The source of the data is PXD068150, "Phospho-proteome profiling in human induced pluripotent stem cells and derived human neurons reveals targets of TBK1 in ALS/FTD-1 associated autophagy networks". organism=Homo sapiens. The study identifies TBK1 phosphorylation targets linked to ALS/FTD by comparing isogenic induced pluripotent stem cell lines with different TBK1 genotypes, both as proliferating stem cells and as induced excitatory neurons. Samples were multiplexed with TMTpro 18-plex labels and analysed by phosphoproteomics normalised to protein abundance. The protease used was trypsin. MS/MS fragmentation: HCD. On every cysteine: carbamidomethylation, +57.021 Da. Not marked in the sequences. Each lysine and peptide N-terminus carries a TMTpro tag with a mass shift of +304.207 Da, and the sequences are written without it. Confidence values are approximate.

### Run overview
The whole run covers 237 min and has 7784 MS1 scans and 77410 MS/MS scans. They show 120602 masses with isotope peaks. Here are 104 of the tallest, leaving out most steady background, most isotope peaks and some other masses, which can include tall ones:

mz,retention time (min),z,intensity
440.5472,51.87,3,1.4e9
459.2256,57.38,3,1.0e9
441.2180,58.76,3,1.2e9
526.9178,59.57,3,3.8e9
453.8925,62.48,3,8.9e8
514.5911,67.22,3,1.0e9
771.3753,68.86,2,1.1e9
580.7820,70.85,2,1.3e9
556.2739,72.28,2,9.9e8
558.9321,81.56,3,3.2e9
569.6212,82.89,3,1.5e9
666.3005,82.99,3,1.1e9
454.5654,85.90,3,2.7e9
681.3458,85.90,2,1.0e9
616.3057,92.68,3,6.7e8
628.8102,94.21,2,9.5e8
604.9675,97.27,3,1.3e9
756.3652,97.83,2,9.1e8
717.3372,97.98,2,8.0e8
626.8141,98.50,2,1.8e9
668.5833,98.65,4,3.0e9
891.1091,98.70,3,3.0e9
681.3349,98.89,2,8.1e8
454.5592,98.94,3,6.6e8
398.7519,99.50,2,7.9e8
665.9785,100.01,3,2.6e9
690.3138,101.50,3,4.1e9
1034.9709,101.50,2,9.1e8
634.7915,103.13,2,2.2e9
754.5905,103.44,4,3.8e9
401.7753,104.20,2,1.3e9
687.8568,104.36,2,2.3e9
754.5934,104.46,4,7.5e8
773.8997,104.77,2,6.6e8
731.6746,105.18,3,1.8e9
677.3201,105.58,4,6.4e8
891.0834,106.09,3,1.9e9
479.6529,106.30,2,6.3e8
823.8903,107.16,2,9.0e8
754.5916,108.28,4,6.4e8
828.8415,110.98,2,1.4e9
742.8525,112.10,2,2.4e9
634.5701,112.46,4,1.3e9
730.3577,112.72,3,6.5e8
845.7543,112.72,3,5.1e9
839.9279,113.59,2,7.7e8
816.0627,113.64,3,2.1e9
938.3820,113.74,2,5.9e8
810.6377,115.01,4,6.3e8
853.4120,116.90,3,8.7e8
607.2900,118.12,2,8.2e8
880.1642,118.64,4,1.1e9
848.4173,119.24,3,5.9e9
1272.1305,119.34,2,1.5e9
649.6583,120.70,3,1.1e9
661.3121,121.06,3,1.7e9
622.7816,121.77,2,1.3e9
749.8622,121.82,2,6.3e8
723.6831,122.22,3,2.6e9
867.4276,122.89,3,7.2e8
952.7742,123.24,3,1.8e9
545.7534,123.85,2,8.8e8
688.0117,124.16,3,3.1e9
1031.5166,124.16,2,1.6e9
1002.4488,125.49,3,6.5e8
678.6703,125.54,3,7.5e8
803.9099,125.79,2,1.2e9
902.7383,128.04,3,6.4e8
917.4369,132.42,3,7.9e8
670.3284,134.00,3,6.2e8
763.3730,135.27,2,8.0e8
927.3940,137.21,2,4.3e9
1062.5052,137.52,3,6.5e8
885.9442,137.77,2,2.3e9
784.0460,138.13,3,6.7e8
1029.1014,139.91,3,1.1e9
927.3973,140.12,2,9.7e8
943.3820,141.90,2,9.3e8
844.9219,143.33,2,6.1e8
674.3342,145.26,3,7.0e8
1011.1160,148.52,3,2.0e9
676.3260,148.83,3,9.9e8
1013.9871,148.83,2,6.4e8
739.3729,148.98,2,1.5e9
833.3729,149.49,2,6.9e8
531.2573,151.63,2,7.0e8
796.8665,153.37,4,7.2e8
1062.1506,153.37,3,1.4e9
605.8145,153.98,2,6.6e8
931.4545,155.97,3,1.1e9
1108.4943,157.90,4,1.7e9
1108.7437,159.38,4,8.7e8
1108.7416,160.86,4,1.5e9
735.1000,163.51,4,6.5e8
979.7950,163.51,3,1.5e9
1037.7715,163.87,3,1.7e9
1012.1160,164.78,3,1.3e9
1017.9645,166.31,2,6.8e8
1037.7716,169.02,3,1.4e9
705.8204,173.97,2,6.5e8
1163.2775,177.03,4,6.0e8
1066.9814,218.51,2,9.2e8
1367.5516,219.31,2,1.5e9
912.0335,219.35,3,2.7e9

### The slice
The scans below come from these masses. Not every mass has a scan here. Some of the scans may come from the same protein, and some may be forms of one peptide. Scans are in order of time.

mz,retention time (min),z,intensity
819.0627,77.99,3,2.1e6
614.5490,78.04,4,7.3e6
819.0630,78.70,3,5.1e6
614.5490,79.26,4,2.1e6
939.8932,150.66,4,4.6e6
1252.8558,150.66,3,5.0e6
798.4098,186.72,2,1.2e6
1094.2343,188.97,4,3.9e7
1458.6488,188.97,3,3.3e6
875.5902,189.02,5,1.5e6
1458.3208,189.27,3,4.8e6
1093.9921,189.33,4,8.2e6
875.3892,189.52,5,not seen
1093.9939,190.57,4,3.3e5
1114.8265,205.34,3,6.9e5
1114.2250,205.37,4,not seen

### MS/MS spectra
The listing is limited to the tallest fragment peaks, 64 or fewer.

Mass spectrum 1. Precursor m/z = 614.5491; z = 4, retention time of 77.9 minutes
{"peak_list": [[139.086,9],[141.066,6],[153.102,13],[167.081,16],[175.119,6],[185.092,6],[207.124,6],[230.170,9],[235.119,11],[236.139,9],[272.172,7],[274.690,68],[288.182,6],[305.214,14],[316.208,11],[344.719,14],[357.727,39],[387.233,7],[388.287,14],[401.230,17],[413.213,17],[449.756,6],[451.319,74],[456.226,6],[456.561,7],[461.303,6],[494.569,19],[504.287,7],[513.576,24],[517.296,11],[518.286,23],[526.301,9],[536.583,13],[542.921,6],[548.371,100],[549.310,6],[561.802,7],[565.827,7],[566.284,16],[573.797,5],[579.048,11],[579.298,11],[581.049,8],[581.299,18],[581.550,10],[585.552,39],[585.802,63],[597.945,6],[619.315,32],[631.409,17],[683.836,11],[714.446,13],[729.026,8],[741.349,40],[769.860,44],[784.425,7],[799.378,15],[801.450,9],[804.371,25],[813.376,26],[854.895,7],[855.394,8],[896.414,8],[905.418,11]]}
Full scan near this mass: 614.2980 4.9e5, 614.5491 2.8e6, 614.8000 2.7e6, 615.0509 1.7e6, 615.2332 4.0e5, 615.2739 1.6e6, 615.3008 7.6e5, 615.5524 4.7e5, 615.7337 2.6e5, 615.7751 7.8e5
Labelled peaks:
207.12 internal-PH-CO
235.12 internal-PH
274.69 y(2)++
288.18 b(2)++
305.21 whole tag
316.21 y(3)-H2O++
401.23 b(4)++
413.21 b(8)+++
449.76 b(5)++
451.32 y(1)+
456.23 b(9)+++
456.56 b(9)+++ isotope
494.57 b(10)+++
513.58 b(11)+++
518.29 b(6)++
548.37 y(2)+
561.80 b(7)++
619.32 b(8)++
631.41 y(3)-H2O+
683.84 b(9)++
741.35 b(10)++
769.86 b(11)++
784.43 b(4)-NH3+
801.45 b(4)+
804.37 b(12)-H3PO4++
854.90 b(13)-H3PO4++
855.39 b(13)-H3PO4++ isotope
905.42 b(14)-H3PO4++
Best match: NRPEPHSDEN[Deamidated]GS[Phospho]TTPK (confidence 70%)
Source protein: CCAAT/enhancer-binding protein zeta (CEBPZ, Q03701), if the peptide is right

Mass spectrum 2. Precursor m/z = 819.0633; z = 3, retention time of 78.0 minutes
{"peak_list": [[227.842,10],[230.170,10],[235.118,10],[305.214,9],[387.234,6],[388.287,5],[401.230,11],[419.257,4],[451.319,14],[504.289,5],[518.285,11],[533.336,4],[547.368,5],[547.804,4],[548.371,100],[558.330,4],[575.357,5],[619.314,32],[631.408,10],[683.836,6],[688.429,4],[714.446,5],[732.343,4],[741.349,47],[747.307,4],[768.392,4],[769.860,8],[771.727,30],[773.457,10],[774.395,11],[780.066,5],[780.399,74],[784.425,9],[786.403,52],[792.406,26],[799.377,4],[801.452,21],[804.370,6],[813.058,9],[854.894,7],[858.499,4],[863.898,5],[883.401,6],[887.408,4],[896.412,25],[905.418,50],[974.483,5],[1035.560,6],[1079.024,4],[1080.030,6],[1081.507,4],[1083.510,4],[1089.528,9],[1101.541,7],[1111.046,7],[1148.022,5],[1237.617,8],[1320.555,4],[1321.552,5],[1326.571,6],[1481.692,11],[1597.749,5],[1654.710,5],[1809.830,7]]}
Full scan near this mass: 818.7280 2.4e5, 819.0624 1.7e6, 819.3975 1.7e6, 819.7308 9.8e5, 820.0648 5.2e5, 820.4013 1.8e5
Labelled peaks:
235.12 internal-PH
305.21 whole tag
401.23 b(4)++
419.26 b(1)+
451.32 y(1)+
518.29 b(6)++
547.37 a(2)+
548.37 y(2)+
558.33 b(2)-NH3+
575.36 b(2)+
619.31 b(8)++
631.41 y(3)-H2O+
683.84 b(9)++
732.34 b(10)-H2O++
741.35 b(10)++
769.86 b(11)++
773.46 a(4)+
784.43 b(4)-NH3+
786.40 precursor-H3PO4+++
801.45 b(4)+
804.37 b(12)-H3PO4++
813.06 precursor-H2O+++
854.89 b(13)-H3PO4++
905.42 b(14)-H3PO4++
974.48 y(6)+
1035.56 b(6)+
1237.62 b(8)+
1481.69 b(10)+
1654.71 y(12)+
1809.83 b(14)-H3PO4+
Best match: NRPEPHSDEN[Deamidated]GS[Phospho]TTPK (confidence 85%)
Source protein: CCAAT/enhancer-binding protein zeta (CEBPZ, Q03701)

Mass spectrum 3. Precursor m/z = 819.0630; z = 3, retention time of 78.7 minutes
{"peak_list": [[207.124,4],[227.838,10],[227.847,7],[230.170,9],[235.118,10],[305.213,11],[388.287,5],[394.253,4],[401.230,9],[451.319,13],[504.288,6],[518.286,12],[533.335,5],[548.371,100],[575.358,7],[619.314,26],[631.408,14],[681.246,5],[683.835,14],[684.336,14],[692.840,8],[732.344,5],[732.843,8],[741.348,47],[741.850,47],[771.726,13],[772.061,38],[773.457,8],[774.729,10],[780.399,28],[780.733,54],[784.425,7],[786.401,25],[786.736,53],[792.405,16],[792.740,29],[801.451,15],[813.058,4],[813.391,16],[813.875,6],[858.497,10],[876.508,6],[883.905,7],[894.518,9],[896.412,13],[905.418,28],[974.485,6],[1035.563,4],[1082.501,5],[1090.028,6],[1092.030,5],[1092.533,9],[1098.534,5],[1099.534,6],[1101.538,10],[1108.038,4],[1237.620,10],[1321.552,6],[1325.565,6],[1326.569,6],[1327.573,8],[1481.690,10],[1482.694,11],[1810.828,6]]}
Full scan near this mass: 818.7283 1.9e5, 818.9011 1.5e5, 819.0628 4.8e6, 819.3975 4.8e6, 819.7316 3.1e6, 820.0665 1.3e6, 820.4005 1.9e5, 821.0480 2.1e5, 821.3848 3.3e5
Same precursor as scan 2. Recurring here: that scan's b(8)+, b(8)++, b(9)++, b(10)+, b(10)++, y(1)+, y(2)+ and y(6)+.
Labelled peaks:
207.12 internal-PH-CO
235.12 internal-PH
305.21 whole tag
401.23 b(4)++
451.32 y(1)+
518.29 b(6)++
548.37 y(2)+
575.36 b(2)+
619.31 b(8)++
631.41 y(3)-H2O+
681.25 internal-PHSDEN[Deamidated]
683.84 b(9)++
684.34 b(9)++ isotope
732.34 b(10)-H2O++
732.84 b(10)-NH3++
741.35 b(10)++
741.85 b(10)++ isotope
773.46 a(4)+
784.43 b(4)-NH3+
786.40 precursor-H3PO4+++
786.74 precursor-H3PO4+++ isotope
801.45 b(4)+
813.06 precursor-H2O+++
813.39 precursor-NH3+++
876.51 y(6)-H3PO4+
905.42 b(14)-H3PO4++
974.49 y(6)+
1035.56 b(6)+
1237.62 b(8)+
1481.69 b(10)+
1482.69 b(10)+ isotope
Best match: NRPEPHSDEN[Deamidated]GS[Phospho]TTPK (confidence 80%)
Source protein: CCAAT/enhancer-binding protein zeta (CEBPZ, Q03701), if the peptide is right

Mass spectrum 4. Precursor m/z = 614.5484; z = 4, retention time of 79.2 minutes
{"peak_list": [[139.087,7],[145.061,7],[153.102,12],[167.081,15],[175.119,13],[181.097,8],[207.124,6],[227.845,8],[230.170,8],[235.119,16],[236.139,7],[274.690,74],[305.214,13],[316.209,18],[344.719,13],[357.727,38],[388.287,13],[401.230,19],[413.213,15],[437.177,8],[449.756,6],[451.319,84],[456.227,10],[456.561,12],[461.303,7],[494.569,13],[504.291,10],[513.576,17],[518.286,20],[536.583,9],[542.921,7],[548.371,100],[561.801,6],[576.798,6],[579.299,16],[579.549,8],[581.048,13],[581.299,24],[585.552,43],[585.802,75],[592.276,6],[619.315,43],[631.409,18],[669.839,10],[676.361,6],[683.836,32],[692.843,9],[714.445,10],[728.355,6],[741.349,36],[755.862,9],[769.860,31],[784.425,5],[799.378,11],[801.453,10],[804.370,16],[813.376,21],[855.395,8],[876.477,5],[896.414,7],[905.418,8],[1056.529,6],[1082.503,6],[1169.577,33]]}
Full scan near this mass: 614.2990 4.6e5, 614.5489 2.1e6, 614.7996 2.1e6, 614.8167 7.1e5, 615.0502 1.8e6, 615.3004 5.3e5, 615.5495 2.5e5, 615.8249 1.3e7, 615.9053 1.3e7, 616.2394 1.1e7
The same neutral mass as scan 2, at another charge. Recurring here: scan 2's b(4)++, b(6)++, b(8)++, b(9)++, b(10)++, b(11)++, y(1)+ and y(2)+.
Labelled peaks:
207.12 internal-PH-CO
235.12 internal-PH
274.69 y(2)++
305.21 whole tag
316.21 y(3)-H2O++
401.23 b(4)++
413.21 b(8)+++
437.18 internal-PHSD
449.76 b(5)++
451.32 y(1)+
456.23 b(9)+++
456.56 b(9)+++ isotope
494.57 b(10)+++
513.58 b(11)+++
518.29 b(6)++
548.37 y(2)+
561.80 b(7)++
619.32 b(8)++
631.41 y(3)-H2O+
683.84 b(9)++
741.35 b(10)++
769.86 b(11)++
784.43 b(4)-NH3+
801.45 b(4)+
804.37 b(12)-H3PO4++
905.42 b(14)-H3PO4++
Best match: NRPEPHSDEN[Deamidated]GS[Phospho]TTPK (confidence 60%)
Source protein: CCAAT/enhancer-binding protein zeta (CEBPZ, Q03701), if the peptide is right

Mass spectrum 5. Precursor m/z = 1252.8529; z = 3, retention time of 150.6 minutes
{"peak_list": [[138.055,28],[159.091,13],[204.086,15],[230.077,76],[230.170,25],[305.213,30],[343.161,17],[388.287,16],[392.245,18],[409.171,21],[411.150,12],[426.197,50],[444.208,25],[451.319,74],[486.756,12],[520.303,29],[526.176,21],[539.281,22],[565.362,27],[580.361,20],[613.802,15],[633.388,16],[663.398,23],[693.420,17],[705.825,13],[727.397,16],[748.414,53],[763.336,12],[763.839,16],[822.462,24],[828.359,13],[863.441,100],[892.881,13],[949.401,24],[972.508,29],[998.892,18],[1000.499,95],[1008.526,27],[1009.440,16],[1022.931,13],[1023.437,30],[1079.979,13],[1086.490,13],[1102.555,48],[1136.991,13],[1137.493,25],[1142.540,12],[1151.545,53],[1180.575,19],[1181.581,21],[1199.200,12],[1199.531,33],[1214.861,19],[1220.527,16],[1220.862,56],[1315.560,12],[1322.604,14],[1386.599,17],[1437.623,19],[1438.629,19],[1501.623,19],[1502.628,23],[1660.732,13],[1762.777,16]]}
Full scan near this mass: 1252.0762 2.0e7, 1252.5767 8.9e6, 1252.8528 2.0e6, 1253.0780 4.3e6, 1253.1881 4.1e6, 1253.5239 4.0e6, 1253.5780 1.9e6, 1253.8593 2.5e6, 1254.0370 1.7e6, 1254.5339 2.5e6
Labelled peaks:
305.21 whole tag
392.25 b(1)+
451.32 y(1)+
520.30 b(2)+
580.36 y(2)+
613.80 b(8)++
633.39 b(3)+
663.40 y(3)-CH4SO+
705.83 b(10)-H3PO4++
727.40 y(3)+
748.41 b(4)+
763.34 b(11)-H3PO4++
763.84 b(11)-H3PO4++ isotope
863.44 b(5)+
949.40 b(14)-H3PO4++
972.51 a(6)+
1000.50 b(6)+
1022.93 b(15)-H3PO4++
1023.44 b(15)-H3PO4++ isotope
1086.49 y(6)+
1136.99 b(17)-H3PO4++
1137.49 b(17)-H3PO4++ isotope
1315.56 y(8)+
1322.60 y(9)-CH4SO+
1386.60 y(9)+
1437.62 y(10)-CH4SO+
1438.63 y(10)-CH4SO+ isotope
1501.62 y(10)+
1502.63 y(10)+ isotope
Best match: SQLDDHPES[Phospho]DDEENFIDANDDEDM[Oxidation]EK (confidence 99%)
Source protein: CCAAT/enhancer-binding protein zeta (CEBPZ, Q03701)

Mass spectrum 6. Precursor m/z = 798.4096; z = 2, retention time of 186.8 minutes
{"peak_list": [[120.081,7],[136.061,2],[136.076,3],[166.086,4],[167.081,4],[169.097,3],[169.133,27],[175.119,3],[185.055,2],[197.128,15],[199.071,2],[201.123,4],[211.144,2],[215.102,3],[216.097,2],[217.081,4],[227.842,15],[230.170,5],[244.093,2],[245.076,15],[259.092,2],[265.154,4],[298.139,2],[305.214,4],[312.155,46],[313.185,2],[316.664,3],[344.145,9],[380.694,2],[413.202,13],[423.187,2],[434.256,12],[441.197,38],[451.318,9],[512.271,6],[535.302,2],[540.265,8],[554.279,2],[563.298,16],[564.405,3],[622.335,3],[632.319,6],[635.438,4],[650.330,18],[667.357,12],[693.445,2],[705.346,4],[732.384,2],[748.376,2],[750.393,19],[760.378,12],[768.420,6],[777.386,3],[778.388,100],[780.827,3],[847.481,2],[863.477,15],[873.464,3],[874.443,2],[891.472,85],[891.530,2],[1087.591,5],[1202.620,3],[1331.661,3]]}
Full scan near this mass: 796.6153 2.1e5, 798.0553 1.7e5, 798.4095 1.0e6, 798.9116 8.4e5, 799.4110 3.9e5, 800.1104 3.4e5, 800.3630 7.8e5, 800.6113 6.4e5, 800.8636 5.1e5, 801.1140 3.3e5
Labelled peaks:
120.08 Imm-F
166.09 y(1)+
169.13 internal-PV-CO
197.13 internal-PV
199.07 internal-ES-H2O
211.14 internal-IP
215.10 internal-VD
216.10 internal-SQ
217.08 internal-ES
245.08 internal-DE
265.15 y(2)+
305.21 whole tag
312.16 internal-PVD
344.15 internal-VDE
434.26 b(1)+
441.20 internal-PVDE
535.30 a(2)+
540.27 internal-PVDEV
563.30 b(2)+
622.34 a(3)+
632.32 b(3)-H2O+
650.33 b(3)+
705.35 y(6)+
750.39 a(4)+
760.38 b(4)-H2O+
778.39 b(4)+
863.48 a(5)+
873.46 b(5)-H2O+
874.44 b(5)-NH3+
891.47 b(5)+
1087.59 b(7)+
1202.62 b(8)+
1331.66 b(9)+
Best match: EESQIPVDEVF (confidence 99%)
Source protein: CCAAT/enhancer-binding protein zeta (CEBPZ, Q03701)

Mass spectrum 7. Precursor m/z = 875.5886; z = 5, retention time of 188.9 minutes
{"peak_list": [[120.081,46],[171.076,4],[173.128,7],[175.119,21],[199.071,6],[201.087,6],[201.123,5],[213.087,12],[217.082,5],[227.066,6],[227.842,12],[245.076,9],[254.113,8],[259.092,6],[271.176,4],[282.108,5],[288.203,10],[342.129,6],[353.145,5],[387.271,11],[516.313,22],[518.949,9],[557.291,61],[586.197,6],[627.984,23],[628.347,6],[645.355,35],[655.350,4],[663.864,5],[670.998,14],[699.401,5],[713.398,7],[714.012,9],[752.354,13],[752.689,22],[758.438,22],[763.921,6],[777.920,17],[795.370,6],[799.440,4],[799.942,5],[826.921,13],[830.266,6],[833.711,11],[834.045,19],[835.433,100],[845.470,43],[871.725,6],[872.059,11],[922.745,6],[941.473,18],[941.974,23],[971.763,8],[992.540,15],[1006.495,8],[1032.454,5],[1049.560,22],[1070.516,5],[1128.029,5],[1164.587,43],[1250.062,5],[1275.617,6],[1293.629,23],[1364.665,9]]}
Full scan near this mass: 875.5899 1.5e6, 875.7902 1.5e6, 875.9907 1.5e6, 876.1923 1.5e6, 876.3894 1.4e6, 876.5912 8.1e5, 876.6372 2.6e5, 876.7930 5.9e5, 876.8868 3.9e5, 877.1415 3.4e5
Labelled peaks:
120.08 Imm-F
173.13 internal-SL-CO
175.12 y(1)+
199.07 internal-SE-H2O
201.09 internal-EA
201.12 internal-SL
213.09 internal-DP
217.08 internal-SE
227.07 internal-ED-H2O
245.08 internal-ED
259.09 internal-EE
271.18 y(2)-NH3+
288.20 y(2)+
342.13 internal-EDP
387.27 y(3)+
516.31 y(4)+
518.95 b(10)+++
557.29 b(11)+++
586.20 internal-PDEED
627.98 b(13)+++
628.35 b(7)++
645.36 y(5)+
655.35 b(8)-NH3++
663.86 b(8)++
671.00 b(14)+++
713.40 b(9)++
714.01 b(15)+++
752.35 b(16)+++
752.69 b(16)+++ isotope
758.44 y(6)+
777.92 b(10)++
795.37 b(17)+++
826.92 b(11)-NH3++
833.71 b(18)+++
834.05 b(18)+++ isotope
835.43 b(11)++
845.47 y(7)+
871.73 b(19)+++
872.06 b(19)+++ isotope
941.47 b(13)++
941.97 b(13)++ isotope
992.54 y(8)+
1049.56 y(9)+
1070.52 b(15)++
1128.03 b(16)++
1164.59 y(10)+
1250.06 b(18)++
1275.62 y(11)-H2O+
1293.63 y(11)+
1364.67 y(12)+
Best match: RPWRPEEAVEDPDEEDEDNT[Phospho]SEAEN[Deamidated]GFSLEEVLR (confidence 90%)
Source protein: CCAAT/enhancer-binding protein zeta (CEBPZ, Q03701)

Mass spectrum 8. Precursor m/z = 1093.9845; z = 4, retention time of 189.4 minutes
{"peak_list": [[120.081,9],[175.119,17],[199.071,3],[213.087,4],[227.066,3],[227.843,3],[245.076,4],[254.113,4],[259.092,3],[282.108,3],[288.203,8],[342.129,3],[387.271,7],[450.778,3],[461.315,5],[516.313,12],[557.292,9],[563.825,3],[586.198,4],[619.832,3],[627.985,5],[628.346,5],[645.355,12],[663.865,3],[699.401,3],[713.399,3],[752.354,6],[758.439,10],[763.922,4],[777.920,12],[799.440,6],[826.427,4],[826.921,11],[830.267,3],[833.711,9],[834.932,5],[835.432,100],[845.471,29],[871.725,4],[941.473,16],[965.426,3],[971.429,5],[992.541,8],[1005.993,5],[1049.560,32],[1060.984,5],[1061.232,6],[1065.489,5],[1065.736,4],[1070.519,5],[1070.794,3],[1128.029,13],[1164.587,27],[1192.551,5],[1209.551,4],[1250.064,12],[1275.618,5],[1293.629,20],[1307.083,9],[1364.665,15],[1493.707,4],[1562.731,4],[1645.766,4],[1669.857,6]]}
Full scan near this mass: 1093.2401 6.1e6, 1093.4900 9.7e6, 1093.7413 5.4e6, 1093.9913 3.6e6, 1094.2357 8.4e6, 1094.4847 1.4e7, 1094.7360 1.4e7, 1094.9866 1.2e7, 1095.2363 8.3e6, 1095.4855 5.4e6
Against scan 7, this peptide measures about 1.00 Da lighter. Shared peaks include that scan's y(2)+, y(3)+, y(4)+, y(5)+, y(6)+, y(7)+, y(8)+ and y(9)+.
Labelled peaks:
120.08 Imm-F
175.12 y(1)+
213.09 internal-DP
227.07 internal-ED-H2O
245.08 internal-ED
259.09 internal-EE
288.20 y(2)+
342.13 internal-EDP
387.27 y(3)+
450.78 b(4)++
461.32 b(1)+
516.31 y(4)+
557.29 b(11)+++
563.83 b(6)++
586.20 internal-PDEED
619.83 b(7)-NH3++
627.99 b(13)+++
628.35 b(7)++
645.36 y(5)+
663.87 b(8)++
713.40 b(9)++
752.35 b(16)+++
758.44 y(6)+
777.92 b(10)++
826.43 b(11)-H2O++
826.92 b(11)-NH3++
833.71 b(18)+++
835.43 b(11)++
845.47 y(7)+
871.73 b(19)+++
941.47 b(13)++
992.54 y(8)+
1005.99 b(14)++
1049.56 y(9)+
1070.52 b(15)++
1128.03 b(16)++
1192.55 b(17)++
1250.06 b(18)++
1275.62 y(11)-NH3+
1307.08 b(19)++
1669.86 b(11)+
Best match: RPWRPEEAVEDPDEEDEDNTS[Phospho]EAENGFSLEEVLR (confidence 65%) or RPWRPEEAVEDPDEEDEDNT[Phospho]SEAENGFSLEEVLR (confidence 35%)
The site of the modification is ambiguous.
Source protein: CCAAT/enhancer-binding protein zeta (CEBPZ, Q03701)

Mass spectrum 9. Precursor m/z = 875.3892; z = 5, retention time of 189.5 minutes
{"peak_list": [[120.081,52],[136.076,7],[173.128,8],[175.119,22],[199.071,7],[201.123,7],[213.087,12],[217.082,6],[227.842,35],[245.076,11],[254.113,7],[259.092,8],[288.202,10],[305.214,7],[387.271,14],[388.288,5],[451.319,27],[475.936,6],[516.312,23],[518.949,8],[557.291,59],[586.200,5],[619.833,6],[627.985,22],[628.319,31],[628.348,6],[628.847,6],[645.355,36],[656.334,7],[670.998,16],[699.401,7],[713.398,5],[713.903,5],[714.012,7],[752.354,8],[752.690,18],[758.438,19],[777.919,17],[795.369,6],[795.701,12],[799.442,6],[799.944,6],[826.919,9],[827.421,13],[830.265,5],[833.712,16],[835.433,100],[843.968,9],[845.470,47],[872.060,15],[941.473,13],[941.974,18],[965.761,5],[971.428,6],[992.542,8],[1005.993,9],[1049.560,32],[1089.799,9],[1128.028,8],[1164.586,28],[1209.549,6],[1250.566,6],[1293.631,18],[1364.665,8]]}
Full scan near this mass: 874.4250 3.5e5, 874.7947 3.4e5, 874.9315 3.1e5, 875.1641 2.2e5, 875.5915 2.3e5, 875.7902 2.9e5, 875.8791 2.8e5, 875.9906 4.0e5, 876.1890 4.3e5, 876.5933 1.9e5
Compared with scan 7, the neutral mass is about 1.00 Da lighter. Recurring here: that scan's y(2)+, y(3)+, y(4)+, y(5)+, y(6)+, y(7)+, y(8)+ and y(9)+.
Labelled peaks:
120.08 Imm-F
173.13 internal-SL-CO
175.12 y(1)+
201.12 internal-SL
213.09 internal-DP
217.08 internal-ED-CO
245.08 internal-ED
259.09 internal-EE
288.20 y(2)+
305.21 whole tag
387.27 y(3)+
475.94 b(9)+++
516.31 y(4)+
518.95 b(10)+++
557.29 b(11)+++
586.20 internal-PDEED
619.83 b(7)-NH3++
627.99 b(13)+++
628.32 b(13)+++ isotope
628.35 b(7)++
628.85 b(7)++ isotope
645.36 y(5)+
671.00 b(14)+++
713.40 b(9)++
713.90 b(9)++ isotope
714.01 b(15)+++
752.35 b(16)+++
752.69 b(16)+++ isotope
758.44 y(6)+
777.92 b(10)++
795.37 b(17)+++
795.70 b(17)+++ isotope
826.92 b(11)-NH3++
827.42 b(11)-NH3++ isotope
833.71 b(18)+++
835.43 b(11)++
845.47 y(7)+
941.47 b(13)++
941.97 b(13)++ isotope
992.54 y(8)+
1005.99 b(14)++
1049.56 y(9)+
1128.03 b(16)++
Best match: RPWRPEEAVEDPDEEDEDNTS[Phospho]EAENGFSLEEVLR (confidence 65%) or RPWRPEEAVEDPDEEDEDNT[Phospho]SEAENGFSLEEVLR (confidence 35%)
The site of the modification is ambiguous.
Source protein: CCAAT/enhancer-binding protein zeta (CEBPZ, Q03701)

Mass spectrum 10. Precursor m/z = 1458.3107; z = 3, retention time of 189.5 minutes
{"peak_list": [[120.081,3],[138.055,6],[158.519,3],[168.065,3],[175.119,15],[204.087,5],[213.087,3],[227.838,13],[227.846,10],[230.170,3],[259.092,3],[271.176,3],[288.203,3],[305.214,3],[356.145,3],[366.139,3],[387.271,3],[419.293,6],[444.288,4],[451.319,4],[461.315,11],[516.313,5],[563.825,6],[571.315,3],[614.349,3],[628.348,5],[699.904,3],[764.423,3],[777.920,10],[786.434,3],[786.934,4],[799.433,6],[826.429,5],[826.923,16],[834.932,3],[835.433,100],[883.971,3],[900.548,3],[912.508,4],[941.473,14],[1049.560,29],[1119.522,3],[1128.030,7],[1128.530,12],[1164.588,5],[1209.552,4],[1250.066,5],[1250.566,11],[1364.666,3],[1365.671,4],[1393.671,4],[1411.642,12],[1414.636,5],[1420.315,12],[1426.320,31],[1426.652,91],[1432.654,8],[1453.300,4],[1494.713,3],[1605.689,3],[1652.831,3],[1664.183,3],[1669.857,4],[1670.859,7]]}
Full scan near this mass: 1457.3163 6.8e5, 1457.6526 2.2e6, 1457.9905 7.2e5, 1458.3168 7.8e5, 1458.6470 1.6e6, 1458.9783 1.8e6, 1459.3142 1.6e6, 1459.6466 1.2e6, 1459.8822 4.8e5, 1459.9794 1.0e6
Compared with scan 7, this peptide measures about 1.00 Da lighter. Shared peaks include scan 7's b(13)++, b(16)++, b(18)++, y(1)+, y(2)+, y(3)+, y(4)+ and y(9)+.
Labelled peaks:
120.08 Imm-F
175.12 y(1)+
213.09 internal-DP
259.09 internal-EE
271.18 y(2)-NH3+
288.20 y(2)+
305.21 whole tag
356.15 internal-PEE
387.27 y(3)+
461.32 b(1)+
516.31 y(4)+
563.83 b(6)++
628.35 b(7)++
777.92 b(10)++
826.43 b(11)-H2O++
826.92 b(11)-NH3++
835.43 b(11)++
900.55 b(4)+
941.47 b(13)++
1049.56 y(9)+
1119.52 b(16)-NH3++
1128.03 b(16)++
1128.53 b(16)++ isotope
1250.07 b(18)++
1250.57 b(18)++ isotope
1652.83 b(11)-NH3+
1669.86 b(11)+
1670.86 b(11)+ isotope
Best match: RPWRPEEAVEDPDEEDEDNTS[Phospho]EAENGFSLEEVLR (confidence 60%) or RPWRPEEAVEDPDEEDEDNT[Phospho]SEAENGFSLEEVLR (confidence 20%) or RPWRPEEAVEDPDEEDEDNTSEAENGFS[Phospho]LEEVLR (confidence 10%)
The site of the modification is ambiguous.
Source protein: CCAAT/enhancer-binding protein zeta (CEBPZ, Q03701)

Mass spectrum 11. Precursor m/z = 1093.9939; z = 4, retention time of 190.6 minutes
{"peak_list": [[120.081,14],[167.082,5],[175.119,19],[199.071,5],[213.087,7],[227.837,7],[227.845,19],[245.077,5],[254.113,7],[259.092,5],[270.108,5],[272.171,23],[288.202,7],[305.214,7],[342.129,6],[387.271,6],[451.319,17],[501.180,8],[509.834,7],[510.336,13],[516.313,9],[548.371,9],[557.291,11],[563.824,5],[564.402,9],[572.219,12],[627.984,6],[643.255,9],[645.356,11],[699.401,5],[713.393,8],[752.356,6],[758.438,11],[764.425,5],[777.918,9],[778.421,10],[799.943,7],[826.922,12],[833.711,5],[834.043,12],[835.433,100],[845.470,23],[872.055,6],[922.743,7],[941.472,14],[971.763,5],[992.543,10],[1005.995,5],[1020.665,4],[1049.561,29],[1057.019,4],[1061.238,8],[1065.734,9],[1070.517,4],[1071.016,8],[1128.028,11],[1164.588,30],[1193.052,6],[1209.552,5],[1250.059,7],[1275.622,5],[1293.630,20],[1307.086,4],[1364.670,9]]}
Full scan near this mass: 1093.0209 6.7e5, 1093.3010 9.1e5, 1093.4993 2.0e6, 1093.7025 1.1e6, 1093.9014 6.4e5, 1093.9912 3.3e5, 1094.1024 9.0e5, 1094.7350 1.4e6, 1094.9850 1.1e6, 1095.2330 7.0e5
Against scan 7, this peptide measures about 0.96 Da lighter. Recurring here: scan 7's y(2)+, y(3)+, y(4)+, y(5)+, y(6)+, y(7)+, y(8)+ and y(9)+.
Labelled peaks:
120.08 Imm-F
175.12 y(1)+
213.09 internal-DP
245.08 internal-ED
259.09 internal-EE
288.20 y(2)+
305.21 whole tag
342.13 internal-EDP
387.27 y(3)+
516.31 y(4)+
557.29 b(11)+++
563.82 b(6)++
627.98 b(13)+++
645.36 y(5)+
713.39 b(9)++
752.36 b(16)+++
758.44 y(6)+
777.92 b(10)++
778.42 b(10)++ isotope
826.92 b(11)-NH3++
833.71 b(18)+++
834.04 b(18)+++ isotope
835.43 b(11)++
845.47 y(7)+
941.47 b(13)++
992.54 y(8)+
1006.00 b(14)++
1049.56 y(9)+
1070.52 b(15)++
1071.02 b(15)++ isotope
1128.03 b(16)++
1250.06 b(18)++
1275.62 y(11)-NH3+
1307.09 b(19)++
Best match: RPWRPEEAVEDPDEEDEDNTS[Phospho]EAENGFSLEEVLR (confidence 65%) or RPWRPEEAVEDPDEEDEDNT[Phospho]SEAENGFSLEEVLR (confidence 25%)
The site of the modification is ambiguous.
Source protein: CCAAT/enhancer-binding protein zeta (CEBPZ, Q03701)

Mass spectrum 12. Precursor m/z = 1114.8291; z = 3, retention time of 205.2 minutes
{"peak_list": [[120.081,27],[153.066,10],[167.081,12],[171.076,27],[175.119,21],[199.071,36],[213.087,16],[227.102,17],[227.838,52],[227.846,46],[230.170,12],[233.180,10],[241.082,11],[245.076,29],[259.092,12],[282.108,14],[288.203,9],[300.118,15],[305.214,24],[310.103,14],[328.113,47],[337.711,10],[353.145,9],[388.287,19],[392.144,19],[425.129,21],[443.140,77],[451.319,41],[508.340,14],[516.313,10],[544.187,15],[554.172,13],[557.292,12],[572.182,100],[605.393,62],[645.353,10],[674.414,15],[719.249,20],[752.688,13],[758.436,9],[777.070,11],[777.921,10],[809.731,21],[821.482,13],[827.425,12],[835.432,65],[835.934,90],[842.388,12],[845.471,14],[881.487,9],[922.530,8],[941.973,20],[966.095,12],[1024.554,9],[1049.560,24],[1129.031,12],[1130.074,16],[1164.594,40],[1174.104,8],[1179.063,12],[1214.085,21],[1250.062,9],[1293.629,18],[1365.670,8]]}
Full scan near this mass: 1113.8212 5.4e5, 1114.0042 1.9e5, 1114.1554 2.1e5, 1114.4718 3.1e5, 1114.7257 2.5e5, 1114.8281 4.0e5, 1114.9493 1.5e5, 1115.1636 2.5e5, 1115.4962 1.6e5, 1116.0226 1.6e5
Against scan 7, the neutral mass is about 1031.44 Da lighter. The peaks in common include that scan's y(1)+, y(2)+, y(4)+, y(5)+, y(6)+, y(7)+ and y(9)+.
Labelled peaks:
120.08 Imm-F
175.12 y(1)+
288.20 y(2)+
305.21 whole tag
516.31 y(4)+
645.35 y(5)+
758.44 y(6)+
845.47 y(7)+
1049.56 y(9)+
Best match: AVEDPDEEDEDNTSEAENGFSLEEVLR (confidence 80%)
Source protein: CCAAT/enhancer-binding protein zeta (CEBPZ, Q03701), if the peptide is right

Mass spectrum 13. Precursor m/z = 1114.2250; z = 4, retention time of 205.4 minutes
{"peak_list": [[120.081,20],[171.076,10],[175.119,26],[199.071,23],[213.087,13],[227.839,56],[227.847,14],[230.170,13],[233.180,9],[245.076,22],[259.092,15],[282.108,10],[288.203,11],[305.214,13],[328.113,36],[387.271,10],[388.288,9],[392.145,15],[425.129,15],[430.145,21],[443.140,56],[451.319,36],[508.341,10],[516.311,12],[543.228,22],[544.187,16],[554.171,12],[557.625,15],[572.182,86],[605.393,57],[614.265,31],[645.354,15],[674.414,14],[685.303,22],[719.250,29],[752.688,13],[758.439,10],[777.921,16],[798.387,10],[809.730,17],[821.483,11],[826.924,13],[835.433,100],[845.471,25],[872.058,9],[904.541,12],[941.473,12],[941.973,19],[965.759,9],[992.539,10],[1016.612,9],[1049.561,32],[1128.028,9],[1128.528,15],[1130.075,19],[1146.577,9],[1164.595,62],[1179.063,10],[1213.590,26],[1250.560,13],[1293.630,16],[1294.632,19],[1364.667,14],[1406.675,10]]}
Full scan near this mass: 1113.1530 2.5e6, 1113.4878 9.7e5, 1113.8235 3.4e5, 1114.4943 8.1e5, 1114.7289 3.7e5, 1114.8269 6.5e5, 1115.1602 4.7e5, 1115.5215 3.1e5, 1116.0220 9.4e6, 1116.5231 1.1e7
Relative to scan 7, the neutral mass is about 79.96 Da heavier. Shared peaks include scan 7's y(5)+, y(6)+, y(7)+, y(8)+, y(9)+, y(10)+, y(11)+ and y(12)+.
Labelled peaks:
120.08 Imm-F
175.12 y(1)+
288.20 y(2)+
305.21 whole tag
328.11 internal-DPD
387.27 y(3)+
516.31 y(4)+
645.35 y(5)+
758.44 y(6)+
777.92 b(10)++
826.92 b(11)-NH3++
835.43 b(11)++
845.47 y(7)+
941.47 b(13)++
941.97 b(13)++ isotope
992.54 y(8)+
1049.56 y(9)+
1128.03 b(16)++
1128.53 b(16)++ isotope
1146.58 y(10)-H2O+
1164.60 y(10)+
1293.63 y(11)+
1294.63 y(11)+ isotope
1364.67 y(12)+
Best match: RPWRPEEAVEDPDEEDEDNT[Phospho]S[Phospho]EAEN[Deamidated]GFSLEEVLR (confidence 90%)
Source protein: CCAAT/enhancer-binding protein zeta (CEBPZ, Q03701)

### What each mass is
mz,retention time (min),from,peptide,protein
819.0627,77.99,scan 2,NRPEPHSDEN[Deamidated]GS[Phospho]TTPK,CEBPZ
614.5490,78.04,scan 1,NRPEPHSDEN[Deamidated]GS[Phospho]TTPK (uncertain),"CEBPZ, if the peptide is right"
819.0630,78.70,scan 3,NRPEPHSDEN[Deamidated]GS[Phospho]TTPK (uncertain),"CEBPZ, if the peptide is right"
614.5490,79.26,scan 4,NRPEPHSDEN[Deamidated]GS[Phospho]TTPK (uncertain),"CEBPZ, if the peptide is right"
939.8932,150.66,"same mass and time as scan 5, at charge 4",SQLDDHPES[Phospho]DDEENFIDANDDEDM[Oxidation]EK,CEBPZ
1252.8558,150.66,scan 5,SQLDDHPES[Phospho]DDEENFIDANDDEDM[Oxidation]EK,CEBPZ
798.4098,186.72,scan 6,EESQIPVDEVF,CEBPZ
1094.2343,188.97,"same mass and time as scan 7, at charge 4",RPWRPEEAVEDPDEEDEDNT[Phospho]SEAEN[Deamidated]GFSLEEVLR,CEBPZ
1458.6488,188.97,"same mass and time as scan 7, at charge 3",RPWRPEEAVEDPDEEDEDNT[Phospho]SEAEN[Deamidated]GFSLEEVLR,CEBPZ
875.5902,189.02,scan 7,RPWRPEEAVEDPDEEDEDNT[Phospho]SEAEN[Deamidated]GFSLEEVLR,CEBPZ
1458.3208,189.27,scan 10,RPWRPEEAVEDPDEEDEDNTS[Phospho]EAENGFSLEEVLR (site uncertain),CEBPZ
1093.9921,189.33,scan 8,RPWRPEEAVEDPDEEDEDNTS[Phospho]EAENGFSLEEVLR (site uncertain),CEBPZ
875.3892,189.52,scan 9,RPWRPEEAVEDPDEEDEDNTS[Phospho]EAENGFSLEEVLR (site uncertain),CEBPZ
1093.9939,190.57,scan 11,RPWRPEEAVEDPDEEDEDNTS[Phospho]EAENGFSLEEVLR (site uncertain),CEBPZ
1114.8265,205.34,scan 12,AVEDPDEEDEDNTSEAENGFSLEEVLR (uncertain),"CEBPZ, if the peptide is right"
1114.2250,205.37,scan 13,RPWRPEEAVEDPDEEDEDNT[Phospho]S[Phospho]EAEN[Deamidated]GFSLEEVLR,CEBPZ

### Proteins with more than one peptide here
- Scans 2, 5, 6, 7, 8, 9, 10, 11 and 13: 4 peptides of CCAAT/enhancer-binding protein zeta (CEBPZ, Q03701). These scans cover residues 14-47, 143-158, 621-646 and 803-813 of its 1054 residues. Scans 1, 3, 4 and 12 may belong here too.